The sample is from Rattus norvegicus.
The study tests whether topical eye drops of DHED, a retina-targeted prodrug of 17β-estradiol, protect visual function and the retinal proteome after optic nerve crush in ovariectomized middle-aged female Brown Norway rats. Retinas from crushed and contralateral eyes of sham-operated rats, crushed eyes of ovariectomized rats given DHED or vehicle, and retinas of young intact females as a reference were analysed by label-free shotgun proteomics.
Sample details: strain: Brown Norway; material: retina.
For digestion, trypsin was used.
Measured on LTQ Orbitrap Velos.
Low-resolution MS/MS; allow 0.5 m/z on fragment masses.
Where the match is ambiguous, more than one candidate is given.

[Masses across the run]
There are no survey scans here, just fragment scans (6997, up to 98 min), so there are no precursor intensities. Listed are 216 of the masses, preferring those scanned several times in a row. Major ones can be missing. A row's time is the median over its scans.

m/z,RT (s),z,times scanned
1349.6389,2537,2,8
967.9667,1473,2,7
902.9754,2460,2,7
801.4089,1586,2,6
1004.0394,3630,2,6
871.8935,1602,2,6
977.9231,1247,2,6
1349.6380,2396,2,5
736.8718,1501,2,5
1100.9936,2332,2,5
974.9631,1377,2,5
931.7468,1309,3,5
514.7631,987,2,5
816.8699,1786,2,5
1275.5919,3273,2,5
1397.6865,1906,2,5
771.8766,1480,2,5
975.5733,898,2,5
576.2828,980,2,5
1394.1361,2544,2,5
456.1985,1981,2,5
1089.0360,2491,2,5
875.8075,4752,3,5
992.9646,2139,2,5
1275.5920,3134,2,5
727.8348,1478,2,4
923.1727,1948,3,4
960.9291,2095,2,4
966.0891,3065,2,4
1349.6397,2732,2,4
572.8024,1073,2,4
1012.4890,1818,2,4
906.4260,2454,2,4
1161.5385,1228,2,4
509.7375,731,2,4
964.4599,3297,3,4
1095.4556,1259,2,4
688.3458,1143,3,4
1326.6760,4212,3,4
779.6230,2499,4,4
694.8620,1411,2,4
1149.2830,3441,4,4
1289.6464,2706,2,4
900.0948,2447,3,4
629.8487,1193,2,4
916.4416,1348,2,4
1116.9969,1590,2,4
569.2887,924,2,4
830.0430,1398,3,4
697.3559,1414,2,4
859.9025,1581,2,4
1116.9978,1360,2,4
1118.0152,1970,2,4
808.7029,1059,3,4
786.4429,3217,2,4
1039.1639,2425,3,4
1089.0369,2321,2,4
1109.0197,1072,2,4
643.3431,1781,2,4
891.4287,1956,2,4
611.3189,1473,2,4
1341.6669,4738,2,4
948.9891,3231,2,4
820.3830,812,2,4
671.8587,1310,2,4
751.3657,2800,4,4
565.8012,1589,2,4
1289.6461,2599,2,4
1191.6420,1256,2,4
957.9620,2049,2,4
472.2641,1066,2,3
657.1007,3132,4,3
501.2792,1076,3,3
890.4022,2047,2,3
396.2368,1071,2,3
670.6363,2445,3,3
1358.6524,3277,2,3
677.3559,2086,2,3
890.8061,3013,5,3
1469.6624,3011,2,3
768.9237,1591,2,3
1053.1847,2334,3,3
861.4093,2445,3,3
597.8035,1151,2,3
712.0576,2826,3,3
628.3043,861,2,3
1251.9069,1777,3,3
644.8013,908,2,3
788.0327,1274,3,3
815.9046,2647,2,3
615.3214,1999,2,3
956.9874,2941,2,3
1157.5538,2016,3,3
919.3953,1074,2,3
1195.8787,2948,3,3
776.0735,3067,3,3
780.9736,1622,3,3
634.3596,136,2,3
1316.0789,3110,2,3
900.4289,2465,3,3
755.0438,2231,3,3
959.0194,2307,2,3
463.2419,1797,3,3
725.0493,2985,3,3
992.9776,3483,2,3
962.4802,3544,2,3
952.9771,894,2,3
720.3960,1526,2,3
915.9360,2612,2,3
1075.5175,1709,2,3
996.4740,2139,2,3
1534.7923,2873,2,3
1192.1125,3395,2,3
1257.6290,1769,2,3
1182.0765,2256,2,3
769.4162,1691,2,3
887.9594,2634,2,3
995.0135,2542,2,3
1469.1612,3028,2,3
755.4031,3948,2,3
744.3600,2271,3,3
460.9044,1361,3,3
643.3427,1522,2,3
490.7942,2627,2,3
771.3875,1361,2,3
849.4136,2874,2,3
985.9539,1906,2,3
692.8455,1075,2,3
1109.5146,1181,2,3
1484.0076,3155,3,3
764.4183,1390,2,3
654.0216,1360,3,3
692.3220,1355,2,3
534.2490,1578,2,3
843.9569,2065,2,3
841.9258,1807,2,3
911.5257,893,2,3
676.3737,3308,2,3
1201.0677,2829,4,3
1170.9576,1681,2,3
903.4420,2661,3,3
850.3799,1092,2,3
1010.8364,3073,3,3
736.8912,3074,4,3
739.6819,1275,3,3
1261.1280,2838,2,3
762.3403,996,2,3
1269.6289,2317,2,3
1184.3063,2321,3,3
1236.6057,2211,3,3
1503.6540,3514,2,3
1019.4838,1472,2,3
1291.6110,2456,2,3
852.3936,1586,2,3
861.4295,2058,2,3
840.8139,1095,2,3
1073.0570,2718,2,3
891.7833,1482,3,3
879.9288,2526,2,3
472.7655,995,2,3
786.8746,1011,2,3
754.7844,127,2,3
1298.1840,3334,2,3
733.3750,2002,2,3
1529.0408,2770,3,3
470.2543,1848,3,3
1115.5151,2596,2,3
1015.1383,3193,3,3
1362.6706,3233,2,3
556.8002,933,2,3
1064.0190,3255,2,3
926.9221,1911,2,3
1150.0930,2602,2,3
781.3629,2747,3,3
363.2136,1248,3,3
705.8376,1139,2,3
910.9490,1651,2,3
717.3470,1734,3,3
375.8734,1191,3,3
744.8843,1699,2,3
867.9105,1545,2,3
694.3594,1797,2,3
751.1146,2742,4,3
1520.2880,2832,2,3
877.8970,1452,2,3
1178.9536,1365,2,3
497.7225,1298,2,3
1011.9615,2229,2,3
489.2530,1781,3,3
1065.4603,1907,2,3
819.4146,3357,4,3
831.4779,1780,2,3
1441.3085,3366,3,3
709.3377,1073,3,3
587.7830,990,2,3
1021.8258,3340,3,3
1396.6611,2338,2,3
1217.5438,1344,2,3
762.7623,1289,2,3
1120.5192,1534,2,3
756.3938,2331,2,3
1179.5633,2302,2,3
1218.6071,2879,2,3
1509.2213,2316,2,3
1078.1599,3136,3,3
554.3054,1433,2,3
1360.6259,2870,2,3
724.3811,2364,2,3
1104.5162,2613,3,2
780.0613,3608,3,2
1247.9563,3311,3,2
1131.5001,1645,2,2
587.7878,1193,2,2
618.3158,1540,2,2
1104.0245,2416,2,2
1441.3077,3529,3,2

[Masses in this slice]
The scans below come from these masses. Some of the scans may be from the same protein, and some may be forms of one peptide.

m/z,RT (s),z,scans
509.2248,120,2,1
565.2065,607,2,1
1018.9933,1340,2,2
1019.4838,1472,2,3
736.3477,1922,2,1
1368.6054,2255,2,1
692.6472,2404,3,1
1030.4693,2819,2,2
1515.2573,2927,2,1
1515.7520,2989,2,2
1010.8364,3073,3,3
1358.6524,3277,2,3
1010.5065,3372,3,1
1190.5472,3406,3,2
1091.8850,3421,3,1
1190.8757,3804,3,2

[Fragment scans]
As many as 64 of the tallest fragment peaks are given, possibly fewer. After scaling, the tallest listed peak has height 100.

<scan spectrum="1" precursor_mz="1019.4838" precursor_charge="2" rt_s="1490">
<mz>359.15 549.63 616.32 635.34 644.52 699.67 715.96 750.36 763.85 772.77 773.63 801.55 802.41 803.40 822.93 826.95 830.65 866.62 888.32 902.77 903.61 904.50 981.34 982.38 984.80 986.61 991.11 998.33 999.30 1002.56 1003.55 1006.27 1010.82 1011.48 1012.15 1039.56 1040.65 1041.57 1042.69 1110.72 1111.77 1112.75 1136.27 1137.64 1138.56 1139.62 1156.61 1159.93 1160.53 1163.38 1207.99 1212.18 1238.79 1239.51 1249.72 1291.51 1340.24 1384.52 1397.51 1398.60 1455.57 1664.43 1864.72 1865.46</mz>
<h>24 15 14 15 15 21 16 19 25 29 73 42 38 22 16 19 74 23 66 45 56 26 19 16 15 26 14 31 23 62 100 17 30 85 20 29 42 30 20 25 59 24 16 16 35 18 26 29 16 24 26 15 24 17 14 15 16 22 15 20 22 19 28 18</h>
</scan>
Candidate peptides:
* TYNDFGTQ[+0.9840]AHTGQLQSIR, probability 55%
* TYNDFGTQAHTGQ[+0.9840]LQSIR, probability 30%
Protein: Beta-crystallin A2 (Cryba2, F7ET28)
Marked peaks, assuming the first: 616.32 is y5; 801.55 is y7; 902.77 is y8; 1039.56 is y9; 1110.72 is y10; 1239.51 is y11; 699.67 is y13^2; 830.65 is y15^2; 981.34 is b9-18; 1010.82 is precursor-18^2

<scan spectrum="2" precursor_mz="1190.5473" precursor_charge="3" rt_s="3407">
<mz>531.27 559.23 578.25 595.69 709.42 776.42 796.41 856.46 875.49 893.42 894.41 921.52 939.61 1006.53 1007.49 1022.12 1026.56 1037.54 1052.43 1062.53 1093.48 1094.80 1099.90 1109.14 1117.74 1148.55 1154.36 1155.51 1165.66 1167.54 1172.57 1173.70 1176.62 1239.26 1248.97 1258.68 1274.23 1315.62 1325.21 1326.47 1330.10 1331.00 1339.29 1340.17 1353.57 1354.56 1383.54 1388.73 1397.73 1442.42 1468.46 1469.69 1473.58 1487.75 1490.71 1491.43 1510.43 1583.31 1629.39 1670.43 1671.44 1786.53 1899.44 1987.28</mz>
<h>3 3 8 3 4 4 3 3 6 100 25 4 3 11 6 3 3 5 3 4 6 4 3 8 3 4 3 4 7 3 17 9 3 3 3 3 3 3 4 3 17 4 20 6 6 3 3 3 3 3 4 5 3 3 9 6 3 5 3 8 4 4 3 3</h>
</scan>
Candidate peptides:
* VTLFEGENFQGC[+57.0215]KFELSDDYPSLPSMGWTSK, probability 99%
Protein: Beta-crystallin A2 (Cryba2, F7ET28)
Marked peaks: 578.25 is y5; 709.42 is y6; 796.41 is y7; 893.42 is y8; 1006.53 is y9; 1093.48 is y10; 1353.57 is y12; 1397.73 is y24^2; 1490.71 is y26^2; 776.42 is b7; 1037.54 is b9; 1109.14 is b19^2; 1239.26 is b21^2; 1339.29 is b23^2; 1172.57 is y11-18; 1148.55 is b10-17; 1330.10 is b23-18^2; 894.41 is y8 iso1; 1007.49 is y9 iso1; 1173.70 is y11-18 iso1; 1354.56 is y12 iso1

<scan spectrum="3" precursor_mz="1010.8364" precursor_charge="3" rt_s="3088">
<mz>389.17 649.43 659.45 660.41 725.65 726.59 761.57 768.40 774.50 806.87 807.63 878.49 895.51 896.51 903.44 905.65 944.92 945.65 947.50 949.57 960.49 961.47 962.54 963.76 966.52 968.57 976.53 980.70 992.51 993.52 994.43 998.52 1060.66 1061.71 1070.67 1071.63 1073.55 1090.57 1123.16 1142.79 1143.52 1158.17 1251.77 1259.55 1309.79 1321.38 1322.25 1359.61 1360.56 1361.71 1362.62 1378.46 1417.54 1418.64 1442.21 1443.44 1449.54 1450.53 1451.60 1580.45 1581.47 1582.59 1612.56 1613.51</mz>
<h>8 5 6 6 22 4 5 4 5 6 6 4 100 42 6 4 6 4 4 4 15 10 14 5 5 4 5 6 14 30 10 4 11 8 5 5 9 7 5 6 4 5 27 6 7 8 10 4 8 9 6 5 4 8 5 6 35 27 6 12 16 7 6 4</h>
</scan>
Candidate peptides:
* SVKVEN[+0.9840]GAWVAFEYPDFQGQQFILEK, probability 85%
Protein: Beta-crystallin A2 (Cryba2, F7ET28)
Marked peaks: 389.17 is y3; 649.43 is y5; 962.54 is y8; 1090.57 is y9; 1449.54 is y12; 725.65 is y12^2; 806.87 is y13^2; 944.92 is y15^2; 1123.16 is y18^2; 1071.63 is b10; 1418.64 is b13; 1321.38 is b23^2; 1073.55 is y9-17; 768.40 is b8-18; 1450.53 is y12 iso1

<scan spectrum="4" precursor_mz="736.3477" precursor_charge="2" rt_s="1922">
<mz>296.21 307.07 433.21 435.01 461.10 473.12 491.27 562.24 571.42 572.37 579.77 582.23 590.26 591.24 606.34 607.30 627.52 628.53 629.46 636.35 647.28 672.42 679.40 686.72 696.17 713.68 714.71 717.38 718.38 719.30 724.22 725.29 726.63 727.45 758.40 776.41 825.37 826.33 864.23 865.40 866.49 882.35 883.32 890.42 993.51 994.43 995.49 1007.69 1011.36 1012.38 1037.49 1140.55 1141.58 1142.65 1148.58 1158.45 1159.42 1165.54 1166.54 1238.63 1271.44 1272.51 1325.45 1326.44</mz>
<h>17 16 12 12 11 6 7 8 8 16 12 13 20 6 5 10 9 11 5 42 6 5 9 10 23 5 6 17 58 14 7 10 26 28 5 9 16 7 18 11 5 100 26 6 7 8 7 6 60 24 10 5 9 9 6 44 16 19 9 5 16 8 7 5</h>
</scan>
Candidate peptides:
* VTLFEGENFQGCK, probability 99%
Protein: Beta-crystallin A2 (Cryba2, F7ET28)
Marked peaks: 307.07 is y3; 435.01 is y4; 582.23 is y5; 696.17 is y6; 825.37 is y7; 882.35 is y8; 1011.36 is y9; 1158.45 is y10; 579.77 is y10^2; 1271.44 is y11; 636.35 is y11^2; 686.72 is y12^2; 461.10 is b4; 590.26 is b5; 647.28 is b6; 776.41 is b7; 890.42 is b8; 1037.49 is b9; 1165.54 is b10; 1325.45 is b12; 993.51 is y9-18; 994.43 is y9-17; 1140.55 is y10-18; 296.21 is b3-18; 572.37 is b5-18; 758.40 is b7-18; 1148.58 is b10-17; 433.21 is a4; 562.24 is a5; 727.45 is precursor-18^2; 591.24 is b5 iso1; 826.33 is y7 iso1; 883.32 is y8 iso1; 1012.38 is y9 iso1; 1159.42 is y10 iso1; 1166.54 is b10 iso1; 1272.51 is y11 iso1; 1326.44 is b12 iso1

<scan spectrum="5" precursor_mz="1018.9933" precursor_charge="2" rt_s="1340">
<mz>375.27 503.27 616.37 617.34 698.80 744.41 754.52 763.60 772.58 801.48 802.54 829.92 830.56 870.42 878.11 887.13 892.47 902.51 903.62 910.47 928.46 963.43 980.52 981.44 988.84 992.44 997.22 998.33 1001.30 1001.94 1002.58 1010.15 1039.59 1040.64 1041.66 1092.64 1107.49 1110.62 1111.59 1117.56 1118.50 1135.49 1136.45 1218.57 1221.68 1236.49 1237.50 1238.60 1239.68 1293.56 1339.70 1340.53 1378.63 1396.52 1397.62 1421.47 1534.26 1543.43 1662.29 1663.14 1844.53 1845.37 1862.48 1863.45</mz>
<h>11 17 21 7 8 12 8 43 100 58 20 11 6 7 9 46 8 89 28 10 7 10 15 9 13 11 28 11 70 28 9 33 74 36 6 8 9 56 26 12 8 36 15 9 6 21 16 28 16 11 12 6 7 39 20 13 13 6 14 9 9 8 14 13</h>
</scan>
Candidate peptides:
* TYNDFGTQAHTGQLQSIR, probability 99%
Protein: Beta-crystallin A2 (Cryba2, F7ET28)
Marked peaks: 375.27 is y3; 503.27 is y4; 616.37 is y5; 744.41 is y6; 801.48 is y7; 902.51 is y8; 1039.59 is y9; 1110.62 is y10; 1238.60 is y11; 1339.70 is y12; 698.80 is y13^2; 772.58 is y14^2; 829.92 is y15^2; 887.13 is y16^2; 1135.49 is b10; 1236.49 is b11; 1293.56 is b12; 1421.47 is b13; 1092.64 is y10-18; 1221.68 is y11-17; 1378.63 is y13-18; 763.60 is y14-18^2; 878.11 is y16-18^2; 910.47 is b8-17; 1117.56 is b10-18; 1218.57 is b11-18; 1107.49 is a10; 1010.15 is precursor-18^2; 617.34 is y5 iso1; 802.54 is y7 iso1; 903.62 is y8 iso1; 1040.64 is y9 iso1; 1111.59 is y10 iso1; 1136.45 is b10 iso1; 1237.50 is b11 iso1; 1239.68 is y11 iso1; 1340.53 is y12 iso1

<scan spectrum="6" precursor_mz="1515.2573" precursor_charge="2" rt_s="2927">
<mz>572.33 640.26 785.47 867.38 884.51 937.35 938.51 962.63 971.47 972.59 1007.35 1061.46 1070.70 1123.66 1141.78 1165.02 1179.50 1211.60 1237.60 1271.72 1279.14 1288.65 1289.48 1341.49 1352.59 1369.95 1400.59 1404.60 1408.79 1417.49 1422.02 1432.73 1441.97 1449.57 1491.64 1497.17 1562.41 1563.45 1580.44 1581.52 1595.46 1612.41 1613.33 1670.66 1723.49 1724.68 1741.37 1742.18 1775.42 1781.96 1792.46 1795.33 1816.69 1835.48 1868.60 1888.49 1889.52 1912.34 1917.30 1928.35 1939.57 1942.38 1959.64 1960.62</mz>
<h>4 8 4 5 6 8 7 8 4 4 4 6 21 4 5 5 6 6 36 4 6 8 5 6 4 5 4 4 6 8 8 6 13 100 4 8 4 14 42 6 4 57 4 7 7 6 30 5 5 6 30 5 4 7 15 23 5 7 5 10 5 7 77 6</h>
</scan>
Candidate peptides:
* SVKVENGAWVAFEYPDFQGQQFILEK, probability 99%
Protein: Beta-crystallin A2 (Cryba2, F7ET28)
Marked peaks: 1237.60 is y10; 1352.59 is y11; 1449.57 is y12; 1612.41 is y13; 1741.37 is y14; 1888.49 is y15; 1959.64 is y16; 1422.02 is y24^2; 1288.65 is b12; 1417.49 is b13; 1580.44 is b14; 1792.46 is b16; 1939.57 is b17; 1441.97 is b25^2; 1595.46 is y13-17; 1723.49 is y14-18; 640.26 is b6-17; 1400.59 is b13-17; 1562.41 is b14-18; 1563.45 is b14-17; 1289.48 is b12 iso1; 1581.52 is b14 iso1; 1613.33 is y13 iso1; 1742.18 is y14 iso1; 1889.52 is y15 iso1; 1960.62 is y16 iso1

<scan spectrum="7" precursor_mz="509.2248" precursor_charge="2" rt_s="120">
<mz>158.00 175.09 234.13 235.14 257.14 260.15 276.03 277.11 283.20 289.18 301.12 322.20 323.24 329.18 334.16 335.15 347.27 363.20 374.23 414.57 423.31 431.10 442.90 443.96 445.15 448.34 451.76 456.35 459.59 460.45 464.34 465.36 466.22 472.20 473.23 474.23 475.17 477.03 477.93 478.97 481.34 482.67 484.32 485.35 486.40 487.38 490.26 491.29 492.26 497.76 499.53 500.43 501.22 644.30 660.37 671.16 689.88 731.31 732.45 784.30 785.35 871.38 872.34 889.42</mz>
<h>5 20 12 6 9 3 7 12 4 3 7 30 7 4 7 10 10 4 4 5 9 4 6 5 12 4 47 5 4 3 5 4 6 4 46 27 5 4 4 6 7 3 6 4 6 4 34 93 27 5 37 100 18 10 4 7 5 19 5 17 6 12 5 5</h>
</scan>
Candidate peptides:
* DGNSC[+57.0215]HLSK, probability 99%
Protein: Protein S100-A11 (S100a11, Q6B345)
Marked peaks: 234.13 is y2; 347.27 is y3; 484.32 is y4; 644.30 is y5; 731.31 is y6; 423.31 is y7^2; 451.76 is y8^2; 374.23 is b4; 671.16 is b6; 784.30 is b7; 871.38 is b8; 329.18 is y3-18; 466.22 is y4-18; 500.43 is precursor-18^2; 732.45 is y6 iso1; 785.35 is b7 iso1; 872.34 is b8 iso1

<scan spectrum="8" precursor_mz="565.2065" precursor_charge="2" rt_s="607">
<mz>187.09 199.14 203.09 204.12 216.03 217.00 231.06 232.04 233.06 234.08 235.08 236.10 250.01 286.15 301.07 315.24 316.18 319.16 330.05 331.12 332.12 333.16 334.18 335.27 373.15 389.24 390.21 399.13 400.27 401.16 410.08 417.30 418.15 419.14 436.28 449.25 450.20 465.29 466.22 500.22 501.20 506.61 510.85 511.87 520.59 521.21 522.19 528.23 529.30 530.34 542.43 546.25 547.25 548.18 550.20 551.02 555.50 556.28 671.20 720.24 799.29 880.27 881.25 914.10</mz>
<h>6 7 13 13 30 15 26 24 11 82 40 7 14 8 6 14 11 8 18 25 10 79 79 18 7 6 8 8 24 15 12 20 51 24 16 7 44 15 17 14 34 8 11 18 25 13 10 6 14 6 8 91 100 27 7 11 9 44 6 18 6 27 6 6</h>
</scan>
Candidate peptides:
* GASDKC[+57.0215]TC[+57.0215]C[+57.0215]A, probability 99%
Protein: Metallothionein-1 (Mt1, P02803)
Marked peaks: 250.01 is y2; 410.08 is y3; 671.20 is y5; 799.29 is y6; 400.27 is y6^2; 914.10 is y7; 501.20 is y8^2; 216.03 is b3; 331.12 is b4; 720.24 is b7; 880.27 is b8; 556.28 is precursor-18^2; 881.25 is b8 iso1

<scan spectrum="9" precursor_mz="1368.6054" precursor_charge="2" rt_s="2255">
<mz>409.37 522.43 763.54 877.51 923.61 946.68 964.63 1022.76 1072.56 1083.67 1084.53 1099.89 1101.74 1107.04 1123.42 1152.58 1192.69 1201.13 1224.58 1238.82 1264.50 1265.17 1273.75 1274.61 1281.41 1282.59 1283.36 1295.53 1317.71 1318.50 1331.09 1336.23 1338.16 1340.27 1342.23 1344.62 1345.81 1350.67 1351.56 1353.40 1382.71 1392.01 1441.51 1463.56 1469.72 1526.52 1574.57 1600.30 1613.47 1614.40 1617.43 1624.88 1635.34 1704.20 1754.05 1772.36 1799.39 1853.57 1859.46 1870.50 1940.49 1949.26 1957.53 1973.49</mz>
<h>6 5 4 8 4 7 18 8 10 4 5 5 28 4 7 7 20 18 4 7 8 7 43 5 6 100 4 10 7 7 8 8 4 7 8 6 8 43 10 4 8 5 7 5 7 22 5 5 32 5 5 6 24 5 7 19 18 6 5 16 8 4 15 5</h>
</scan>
Candidate peptides:
* GDYPC[+57.0215]WSAWSGSSGHHSNQLLSFR, probability 99%
Protein: Beta-crystallin A2 (Cryba2, F7ET28)
Marked peaks: 964.63 is y8; 1295.53 is y11; 1526.52 is y14; 1613.47 is y15; 1799.39 is y16; 1870.50 is y17; 1957.53 is y18; 1072.56 is y19^2; 1152.58 is y20^2; 1201.13 is y21^2; 1282.59 is y22^2; 1123.42 is b9; 1441.51 is b13; 1635.34 is b15; 1772.36 is b16; 1859.46 is b17; 1973.49 is b18; 1853.57 is y17-17; 1940.49 is y18-17; 1273.75 is y22-18^2; 1336.23 is b12-18; 1617.43 is b15-18; 877.51 is y7 or b16-18^2; 1614.40 is y15 iso1

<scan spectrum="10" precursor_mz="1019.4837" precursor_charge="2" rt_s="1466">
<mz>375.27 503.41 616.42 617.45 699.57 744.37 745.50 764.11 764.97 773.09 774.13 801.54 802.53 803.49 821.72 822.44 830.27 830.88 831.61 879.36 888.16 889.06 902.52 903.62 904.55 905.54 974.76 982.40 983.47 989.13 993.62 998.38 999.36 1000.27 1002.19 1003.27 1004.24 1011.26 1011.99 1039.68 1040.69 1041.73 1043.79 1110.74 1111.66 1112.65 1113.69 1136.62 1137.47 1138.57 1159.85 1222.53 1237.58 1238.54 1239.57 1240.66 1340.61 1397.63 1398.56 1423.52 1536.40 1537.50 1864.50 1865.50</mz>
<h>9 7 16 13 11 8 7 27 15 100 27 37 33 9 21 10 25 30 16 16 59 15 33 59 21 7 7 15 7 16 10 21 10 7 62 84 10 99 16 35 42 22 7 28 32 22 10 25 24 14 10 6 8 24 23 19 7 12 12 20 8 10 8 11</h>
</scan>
Compared with scan 5, the neutral mass is about 0.98 Da heavier. The peaks in common include scan 5's y3, y4, y5, y6, y7, y8, y9 and y10.
Candidate peptides:
* TYNDFGTQ[+0.9840]AHTGQLQSIR, probability 90%
Protein: Beta-crystallin A2 (Cryba2, F7ET28)
Marked peaks: 375.27 is y3; 503.41 is y4; 616.42 is y5; 744.37 is y6; 801.54 is y7; 902.52 is y8; 1039.68 is y9; 1110.74 is y10; 1340.61 is y12; 1397.63 is y13; 699.57 is y13^2; 773.09 is y14^2; 830.88 is y15^2; 1136.62 is b10; 1237.58 is b11; 1222.53 is y11-17; 764.11 is y14-18^2; 821.72 is y15-18^2; 982.40 is b9-17; 983.47 is b9-17 iso1; 1398.56 is y13 iso1

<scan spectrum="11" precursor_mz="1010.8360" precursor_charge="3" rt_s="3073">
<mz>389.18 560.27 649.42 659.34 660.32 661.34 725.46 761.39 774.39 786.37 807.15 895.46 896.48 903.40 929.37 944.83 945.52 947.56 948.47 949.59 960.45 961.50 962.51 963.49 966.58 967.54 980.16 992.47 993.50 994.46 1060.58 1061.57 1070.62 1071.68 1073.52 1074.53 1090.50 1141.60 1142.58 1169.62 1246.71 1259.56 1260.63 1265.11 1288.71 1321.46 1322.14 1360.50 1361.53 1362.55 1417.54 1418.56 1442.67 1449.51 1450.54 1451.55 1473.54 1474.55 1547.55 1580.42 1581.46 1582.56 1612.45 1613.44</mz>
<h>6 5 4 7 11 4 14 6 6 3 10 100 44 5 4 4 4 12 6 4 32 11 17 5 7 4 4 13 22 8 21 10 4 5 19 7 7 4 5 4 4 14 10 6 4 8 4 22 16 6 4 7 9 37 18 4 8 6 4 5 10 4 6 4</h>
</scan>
Same precursor as scan 3 and at about the same time. Shared peaks include that scan's b13, b23^2, y9, y12, y12^2, y13^2 and y15^2.
Candidate peptides:
* SVKVEN[+0.9840]GAWVAFEYPDFQGQQFILEK, probability 80%
Protein: Beta-crystallin A2 (Cryba2, F7ET28), if the peptide is right
Marked peaks: 1090.50 is y9; 1449.51 is y12; 725.46 is y12^2; 1612.45 is y13; 807.15 is y13^2; 944.83 is y15^2; 786.37 is b8; 1142.58 is b11; 1418.56 is b13; 1581.46 is b14; 1265.11 is b22^2; 1321.46 is b23^2; 1442.67 is b25^2; 1073.52 is y9-17; 962.51 is y8 or b17-17^2; 1074.53 is y9-17 iso1; 1450.54 is y12 iso1; 1582.56 is b14 iso1; 1613.44 is y13 iso1

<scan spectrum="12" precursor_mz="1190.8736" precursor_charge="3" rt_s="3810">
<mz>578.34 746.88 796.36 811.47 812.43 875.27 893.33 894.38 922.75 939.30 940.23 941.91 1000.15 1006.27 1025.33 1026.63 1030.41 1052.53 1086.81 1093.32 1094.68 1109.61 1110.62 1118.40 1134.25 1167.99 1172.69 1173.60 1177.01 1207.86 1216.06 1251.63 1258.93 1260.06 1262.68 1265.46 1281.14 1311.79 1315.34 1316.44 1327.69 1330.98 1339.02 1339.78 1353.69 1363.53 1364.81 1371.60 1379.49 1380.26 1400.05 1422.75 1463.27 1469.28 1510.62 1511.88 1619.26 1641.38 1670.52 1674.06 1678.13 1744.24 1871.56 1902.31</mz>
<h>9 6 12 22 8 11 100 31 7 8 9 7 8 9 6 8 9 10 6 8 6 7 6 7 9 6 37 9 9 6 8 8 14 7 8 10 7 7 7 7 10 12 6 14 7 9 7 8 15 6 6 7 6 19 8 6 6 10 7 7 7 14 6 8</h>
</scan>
Candidate peptides:
* VTLFEGEN[+0.9840]FQGC[+57.0215]KFELSDDYPSLPSMGWTSK, probability 50%
* VTLFEGENFQ[+0.9840]GC[+57.0215]KFELSDDYPSLPSMGWTSK, probability 30%
Protein: Beta-crystallin A2 (Cryba2, F7ET28), if the peptide is right
Marked peaks, assuming the first: 578.34 is y5; 796.36 is y7; 893.33 is y8; 1006.27 is y9; 1093.32 is y10; 1353.69 is y12; 1670.52 is y15; 1030.41 is y18^2; 1094.68 is y19^2; 1109.61 is b19^2; 1339.78 is b23^2; 875.27 is y8-18; 941.91 is b16-18^2; 1422.75 is b25-18^2; 1330.98 is b23-17^2 or b23-18^2; 1379.49 is b24-17^2 or b24-18^2

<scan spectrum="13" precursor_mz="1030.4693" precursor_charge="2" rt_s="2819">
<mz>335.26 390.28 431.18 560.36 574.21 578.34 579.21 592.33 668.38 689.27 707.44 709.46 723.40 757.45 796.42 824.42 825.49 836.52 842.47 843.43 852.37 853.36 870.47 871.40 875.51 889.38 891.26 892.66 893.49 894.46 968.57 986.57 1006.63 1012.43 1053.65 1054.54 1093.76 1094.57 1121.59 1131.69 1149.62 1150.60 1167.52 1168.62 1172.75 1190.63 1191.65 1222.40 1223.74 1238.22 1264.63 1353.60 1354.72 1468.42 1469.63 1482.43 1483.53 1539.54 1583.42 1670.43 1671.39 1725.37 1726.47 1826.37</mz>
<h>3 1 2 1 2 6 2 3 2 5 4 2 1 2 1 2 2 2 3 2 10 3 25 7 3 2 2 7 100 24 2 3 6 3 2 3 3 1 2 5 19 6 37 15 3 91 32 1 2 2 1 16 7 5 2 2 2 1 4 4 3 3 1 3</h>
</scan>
Relative to scan 2, this peptide measures about 1509.70 Da lighter. Recurring here: that scan's y5, y7, y8, y9, y10 and y12.
Candidate peptides:
* FELSDDYPSLPSMGWTSK, probability 99%
Protein: Beta-crystallin A2 (Cryba2, F7ET28)
Marked peaks: 335.26 is y3; 578.34 is y5; 796.42 is y7; 893.49 is y8; 1006.63 is y9; 1093.76 is y10; 1190.63 is y11; 1353.60 is y12; 892.66 is y16^2; 592.33 is b5; 707.44 is b6; 870.47 is b7; 1054.54 is b9; 1167.52 is b10; 1264.63 is b11; 1482.43 is b13; 875.51 is y8-18; 1172.75 is y11-18; 689.27 is b6-18; 852.37 is b7-18; 1149.62 is b10-18; 842.47 is a7; 579.21 is y5 iso1; 853.36 is b7-18 iso1; 871.40 is b7 iso1; 894.46 is y8 iso1; 1094.57 is y10 iso1; 1150.60 is b10-18 iso1; 1168.62 is b10 iso1; 1191.65 is y11 iso1; 1354.72 is y12 iso1; 1483.53 is b13 iso1

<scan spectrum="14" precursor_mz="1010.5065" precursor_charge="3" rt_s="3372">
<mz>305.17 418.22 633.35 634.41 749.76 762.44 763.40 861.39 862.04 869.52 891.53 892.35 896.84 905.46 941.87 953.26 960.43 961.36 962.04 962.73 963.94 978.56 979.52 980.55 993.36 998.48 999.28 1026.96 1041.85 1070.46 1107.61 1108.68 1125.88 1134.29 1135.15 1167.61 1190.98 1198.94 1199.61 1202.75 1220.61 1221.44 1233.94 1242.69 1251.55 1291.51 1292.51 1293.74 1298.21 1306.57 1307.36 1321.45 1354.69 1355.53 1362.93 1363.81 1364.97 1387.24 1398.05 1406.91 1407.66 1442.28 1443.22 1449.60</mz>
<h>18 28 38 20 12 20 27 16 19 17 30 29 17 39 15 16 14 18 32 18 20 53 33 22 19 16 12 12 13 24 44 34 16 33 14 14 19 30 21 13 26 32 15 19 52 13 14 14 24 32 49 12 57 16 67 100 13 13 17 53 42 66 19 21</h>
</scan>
Candidate peptides:
* QLEDNIQRLEQ[+0.9840]EIQALESEESQISAK, probability 20%
* QLEDN[+0.9840]IQRLEQEIQALESEESQISAK, probability 20%
* Q[+0.9840]LEDNIQRLEQEIQALESEESQISAK, probability 20%
* QLEDNIQR[+0.9840]LEQEIQALESEESQISAK, probability 15%
Protein: Paralemmin A kinase anchor protein (Pakap, A0A8I6A5A3), if the peptide is right
Marked peaks, assuming the first: 305.17 is y3; 418.22 is y4; 633.35 is y6; 762.44 is y7; 891.53 is y8; 978.56 is y9; 1107.61 is y10; 1220.61 is y11; 1291.51 is y12; 905.46 is b15^2; 962.04 is b16^2; 1026.96 is b17^2; 1070.46 is b18^2; 1242.69 is b21^2; 1306.57 is b22^2; 1362.93 is b23^2; 1406.91 is b24^2; 1442.28 is b25^2; 953.26 is b16-18^2; 960.43 is y17^2 or y9-18; 634.41 is y6 iso1; 979.52 is y9 iso1; 1108.68 is y10 iso1

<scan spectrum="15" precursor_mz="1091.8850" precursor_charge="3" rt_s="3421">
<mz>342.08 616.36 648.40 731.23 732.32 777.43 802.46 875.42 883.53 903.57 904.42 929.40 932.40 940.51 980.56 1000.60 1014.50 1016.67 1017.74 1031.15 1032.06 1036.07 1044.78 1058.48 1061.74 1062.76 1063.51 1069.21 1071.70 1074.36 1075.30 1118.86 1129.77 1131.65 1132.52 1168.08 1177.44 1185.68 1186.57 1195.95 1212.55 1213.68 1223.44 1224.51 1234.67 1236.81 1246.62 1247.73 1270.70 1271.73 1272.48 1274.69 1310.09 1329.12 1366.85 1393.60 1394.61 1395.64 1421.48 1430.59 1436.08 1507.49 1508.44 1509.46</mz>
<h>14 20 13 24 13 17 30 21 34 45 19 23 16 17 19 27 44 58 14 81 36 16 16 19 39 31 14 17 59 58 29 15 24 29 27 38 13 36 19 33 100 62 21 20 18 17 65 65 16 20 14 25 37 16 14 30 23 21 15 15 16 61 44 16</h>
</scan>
Candidate peptides:
* KKEPVGEDESIPEDVLNFDDLTADTLAALK isolated at M+1, probability 90%
Protein: Serine--tRNA ligase, cytoplasmic (Sars1, Q6P799)
Marked peaks: 616.36 is y6; 731.23 is y7; 802.46 is y8; 903.57 is y9; 1016.67 is y10; 1131.65 is y11; 1246.62 is y12; 1393.60 is y13; 1031.15 is y19^2; 1195.95 is y22^2; 1212.55 is b11; 777.43 is b14^2; 940.51 is b17^2; 1071.70 is b19^2; 1185.68 is b21^2; 1271.73 is b23^2; 1329.12 is b24^2; 1507.49 is b28^2; 883.53 is b8 or b16^2; 732.32 is y7 iso1; 904.42 is y9 iso1; 1017.74 is y10 iso1; 1213.68 is b11 iso1; 1394.61 is y13 iso1

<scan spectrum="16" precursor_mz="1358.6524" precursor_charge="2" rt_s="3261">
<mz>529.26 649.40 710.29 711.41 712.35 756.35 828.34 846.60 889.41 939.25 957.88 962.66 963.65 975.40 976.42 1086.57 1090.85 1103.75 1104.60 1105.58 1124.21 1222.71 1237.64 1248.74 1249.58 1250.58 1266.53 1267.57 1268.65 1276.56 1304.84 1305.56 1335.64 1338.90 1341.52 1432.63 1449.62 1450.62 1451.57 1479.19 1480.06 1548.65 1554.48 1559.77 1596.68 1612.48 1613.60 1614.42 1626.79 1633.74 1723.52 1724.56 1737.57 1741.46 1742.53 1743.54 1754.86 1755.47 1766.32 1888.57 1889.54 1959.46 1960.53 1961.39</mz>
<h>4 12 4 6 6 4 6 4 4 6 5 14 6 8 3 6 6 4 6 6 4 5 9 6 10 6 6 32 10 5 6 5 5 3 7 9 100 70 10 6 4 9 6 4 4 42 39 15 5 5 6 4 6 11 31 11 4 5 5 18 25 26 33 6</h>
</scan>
Compared with scan 3, this peptide measures about 314.20 Da lighter. The peaks in common include that scan's y5, y8 and y12. Shifted by that mass: scan 3's b13 to 1104.60 (b10 here).
Candidate peptides:
* VEN[+0.9840]GAWVAFEYPDFQGQQFILEK, probability 70%
Protein: Beta-crystallin A2 (Cryba2, F7ET28), if the peptide is right
Marked peaks: 649.40 is y5; 962.66 is y8; 1237.64 is y10; 1449.62 is y12; 1612.48 is y13; 1741.46 is y14; 1888.57 is y15; 828.34 is b8; 975.40 is b9; 1104.60 is b10; 1267.57 is b11; 1626.79 is b14; 1754.86 is b15; 1335.64 is y11-17; 1432.63 is y12-17; 1086.57 is b10-18; 1249.58 is b11-18; 1737.57 is b15-17; 963.65 is y8 iso1; 976.42 is b9 iso1; 1268.65 is b11 iso1; 1450.62 is y12 iso1; 1613.60 is y13 iso1; 1889.54 is y15 iso1

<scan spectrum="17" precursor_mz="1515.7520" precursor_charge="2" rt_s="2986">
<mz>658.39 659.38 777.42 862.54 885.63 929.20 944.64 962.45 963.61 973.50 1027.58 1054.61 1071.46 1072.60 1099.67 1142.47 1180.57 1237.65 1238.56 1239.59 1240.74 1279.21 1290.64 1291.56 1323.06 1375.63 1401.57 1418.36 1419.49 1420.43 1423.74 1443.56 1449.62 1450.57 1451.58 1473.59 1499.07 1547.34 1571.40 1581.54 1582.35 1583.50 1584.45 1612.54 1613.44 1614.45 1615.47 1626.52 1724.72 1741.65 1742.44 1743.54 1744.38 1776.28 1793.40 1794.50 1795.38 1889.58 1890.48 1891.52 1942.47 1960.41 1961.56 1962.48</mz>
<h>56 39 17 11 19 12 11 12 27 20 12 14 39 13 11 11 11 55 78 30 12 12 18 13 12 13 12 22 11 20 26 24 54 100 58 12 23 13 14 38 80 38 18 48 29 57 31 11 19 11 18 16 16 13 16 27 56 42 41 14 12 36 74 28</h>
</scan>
The same neutral mass as scan 3, in a different charge state, but 2 min earlier. Recurring here: that scan's b10, y8 and y12.
Candidate peptides:
* SVKVEN[+0.9840]GAWVAFEYPDFQGQQFILEK, probability 80%
Protein: Beta-crystallin A2 (Cryba2, F7ET28), if the peptide is right
Marked peaks: 777.42 is y6; 962.45 is y8; 1237.65 is y10; 1449.62 is y12; 1612.54 is y13; 1741.65 is y14; 658.39 is b6; 1071.46 is b10; 1142.47 is b11; 1581.54 is b14; 1724.72 is y14-17; 862.54 is y14-18^2; 1401.57 is b13-17; 1054.61 is b10-17 or b19-18^2; 1072.60 is b10 iso1; 1613.44 is y13 iso1

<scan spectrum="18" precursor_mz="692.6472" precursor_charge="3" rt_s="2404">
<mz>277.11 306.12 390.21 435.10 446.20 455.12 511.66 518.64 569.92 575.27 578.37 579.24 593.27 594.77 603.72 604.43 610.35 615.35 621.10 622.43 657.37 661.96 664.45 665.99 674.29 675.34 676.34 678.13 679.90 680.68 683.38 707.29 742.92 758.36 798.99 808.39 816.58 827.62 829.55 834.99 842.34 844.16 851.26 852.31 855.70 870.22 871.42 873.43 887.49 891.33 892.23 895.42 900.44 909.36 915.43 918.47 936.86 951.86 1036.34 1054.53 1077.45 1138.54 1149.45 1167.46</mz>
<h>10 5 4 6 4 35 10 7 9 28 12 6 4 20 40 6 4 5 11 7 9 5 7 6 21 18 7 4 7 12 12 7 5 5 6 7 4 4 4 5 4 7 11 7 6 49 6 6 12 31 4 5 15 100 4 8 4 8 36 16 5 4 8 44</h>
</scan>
Compared with scan 13, this peptide measures about 16.00 Da heavier. The peaks in common include that scan's b7, b9, b10 and y5. Moved by the same mass, divided by the ion's charge: scan 13's y8 to 909.36, y16^2 to 900.44.
Candidate peptides:
* FELSDDYPSLPSM[+15.9949]GWTSK, probability 90%
Protein: Beta-crystallin A2 (Cryba2, F7ET28)
Marked peaks: 578.37 is y5; 909.36 is y8; 455.12 is y8^2; 511.66 is y9^2; 603.72 is y11^2; 742.92 is y13^2; 900.44 is y16^2; 277.11 is b2; 390.21 is b3; 870.22 is b7; 1054.53 is b9; 1167.46 is b10; 594.77 is y11-18^2; 1036.34 is b9-18; 1149.45 is b10-18; 575.27 is b10-18^2 or b5-17; 891.33 is y8-18 or y16-18^2; 579.24 is y5 iso1

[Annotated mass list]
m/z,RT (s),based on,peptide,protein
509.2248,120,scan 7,DGNSC[+57.0215]HLSK,S100a11
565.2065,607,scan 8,GASDKC[+57.0215]TC[+57.0215]C[+57.0215]A,Mt1
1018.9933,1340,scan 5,TYNDFGTQAHTGQLQSIR,Cryba2
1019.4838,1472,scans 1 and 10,TYNDFGTQ[+0.9840]AHTGQLQSIR,Cryba2
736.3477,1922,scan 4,VTLFEGENFQGCK,Cryba2
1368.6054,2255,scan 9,GDYPC[+57.0215]WSAWSGSSGHHSNQLLSFR,Cryba2
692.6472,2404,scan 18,FELSDDYPSLPSM[+15.9949]GWTSK,Cryba2
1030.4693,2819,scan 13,FELSDDYPSLPSMGWTSK,Cryba2
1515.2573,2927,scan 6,SVKVENGAWVAFEYPDFQGQQFILEK,Cryba2
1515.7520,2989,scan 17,SVKVEN[+0.9840]GAWVAFEYPDFQGQQFILEK (uncertain),"Cryba2, if the peptide is right"
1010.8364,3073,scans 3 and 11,SVKVEN[+0.9840]GAWVAFEYPDFQGQQFILEK,Cryba2
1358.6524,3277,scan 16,VEN[+0.9840]GAWVAFEYPDFQGQQFILEK (uncertain),"Cryba2, if the peptide is right"
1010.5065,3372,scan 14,QLEDNIQRLEQ[+0.9840]EIQALESEESQISAK (only a guess),"Pakap, if the peptide is right"
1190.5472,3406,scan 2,VTLFEGENFQGC[+57.0215]KFELSDDYPSLPSMGWTSK,Cryba2
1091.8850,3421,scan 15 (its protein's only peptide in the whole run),KKEPVGEDESIPEDVLNFDDLTADTLAALK isolated at M+1,Sars1 (rests on one peptide)
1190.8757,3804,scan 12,VTLFEGEN[+0.9840]FQGC[+57.0215]KFELSDDYPSLPSMGWTSK (only a guess),"Cryba2, if the peptide is right"

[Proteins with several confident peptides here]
- Scans 1, 2, 3, 4, 5, 6, 9, 10, 13 and 18: 6 peptides of Beta-crystallin A2 (Cryba2, F7ET28). These scans cover residues 47-96, 108-138 and 176-193 of its 197 residues. Scans 11, 12, 16 and 17 may belong here too.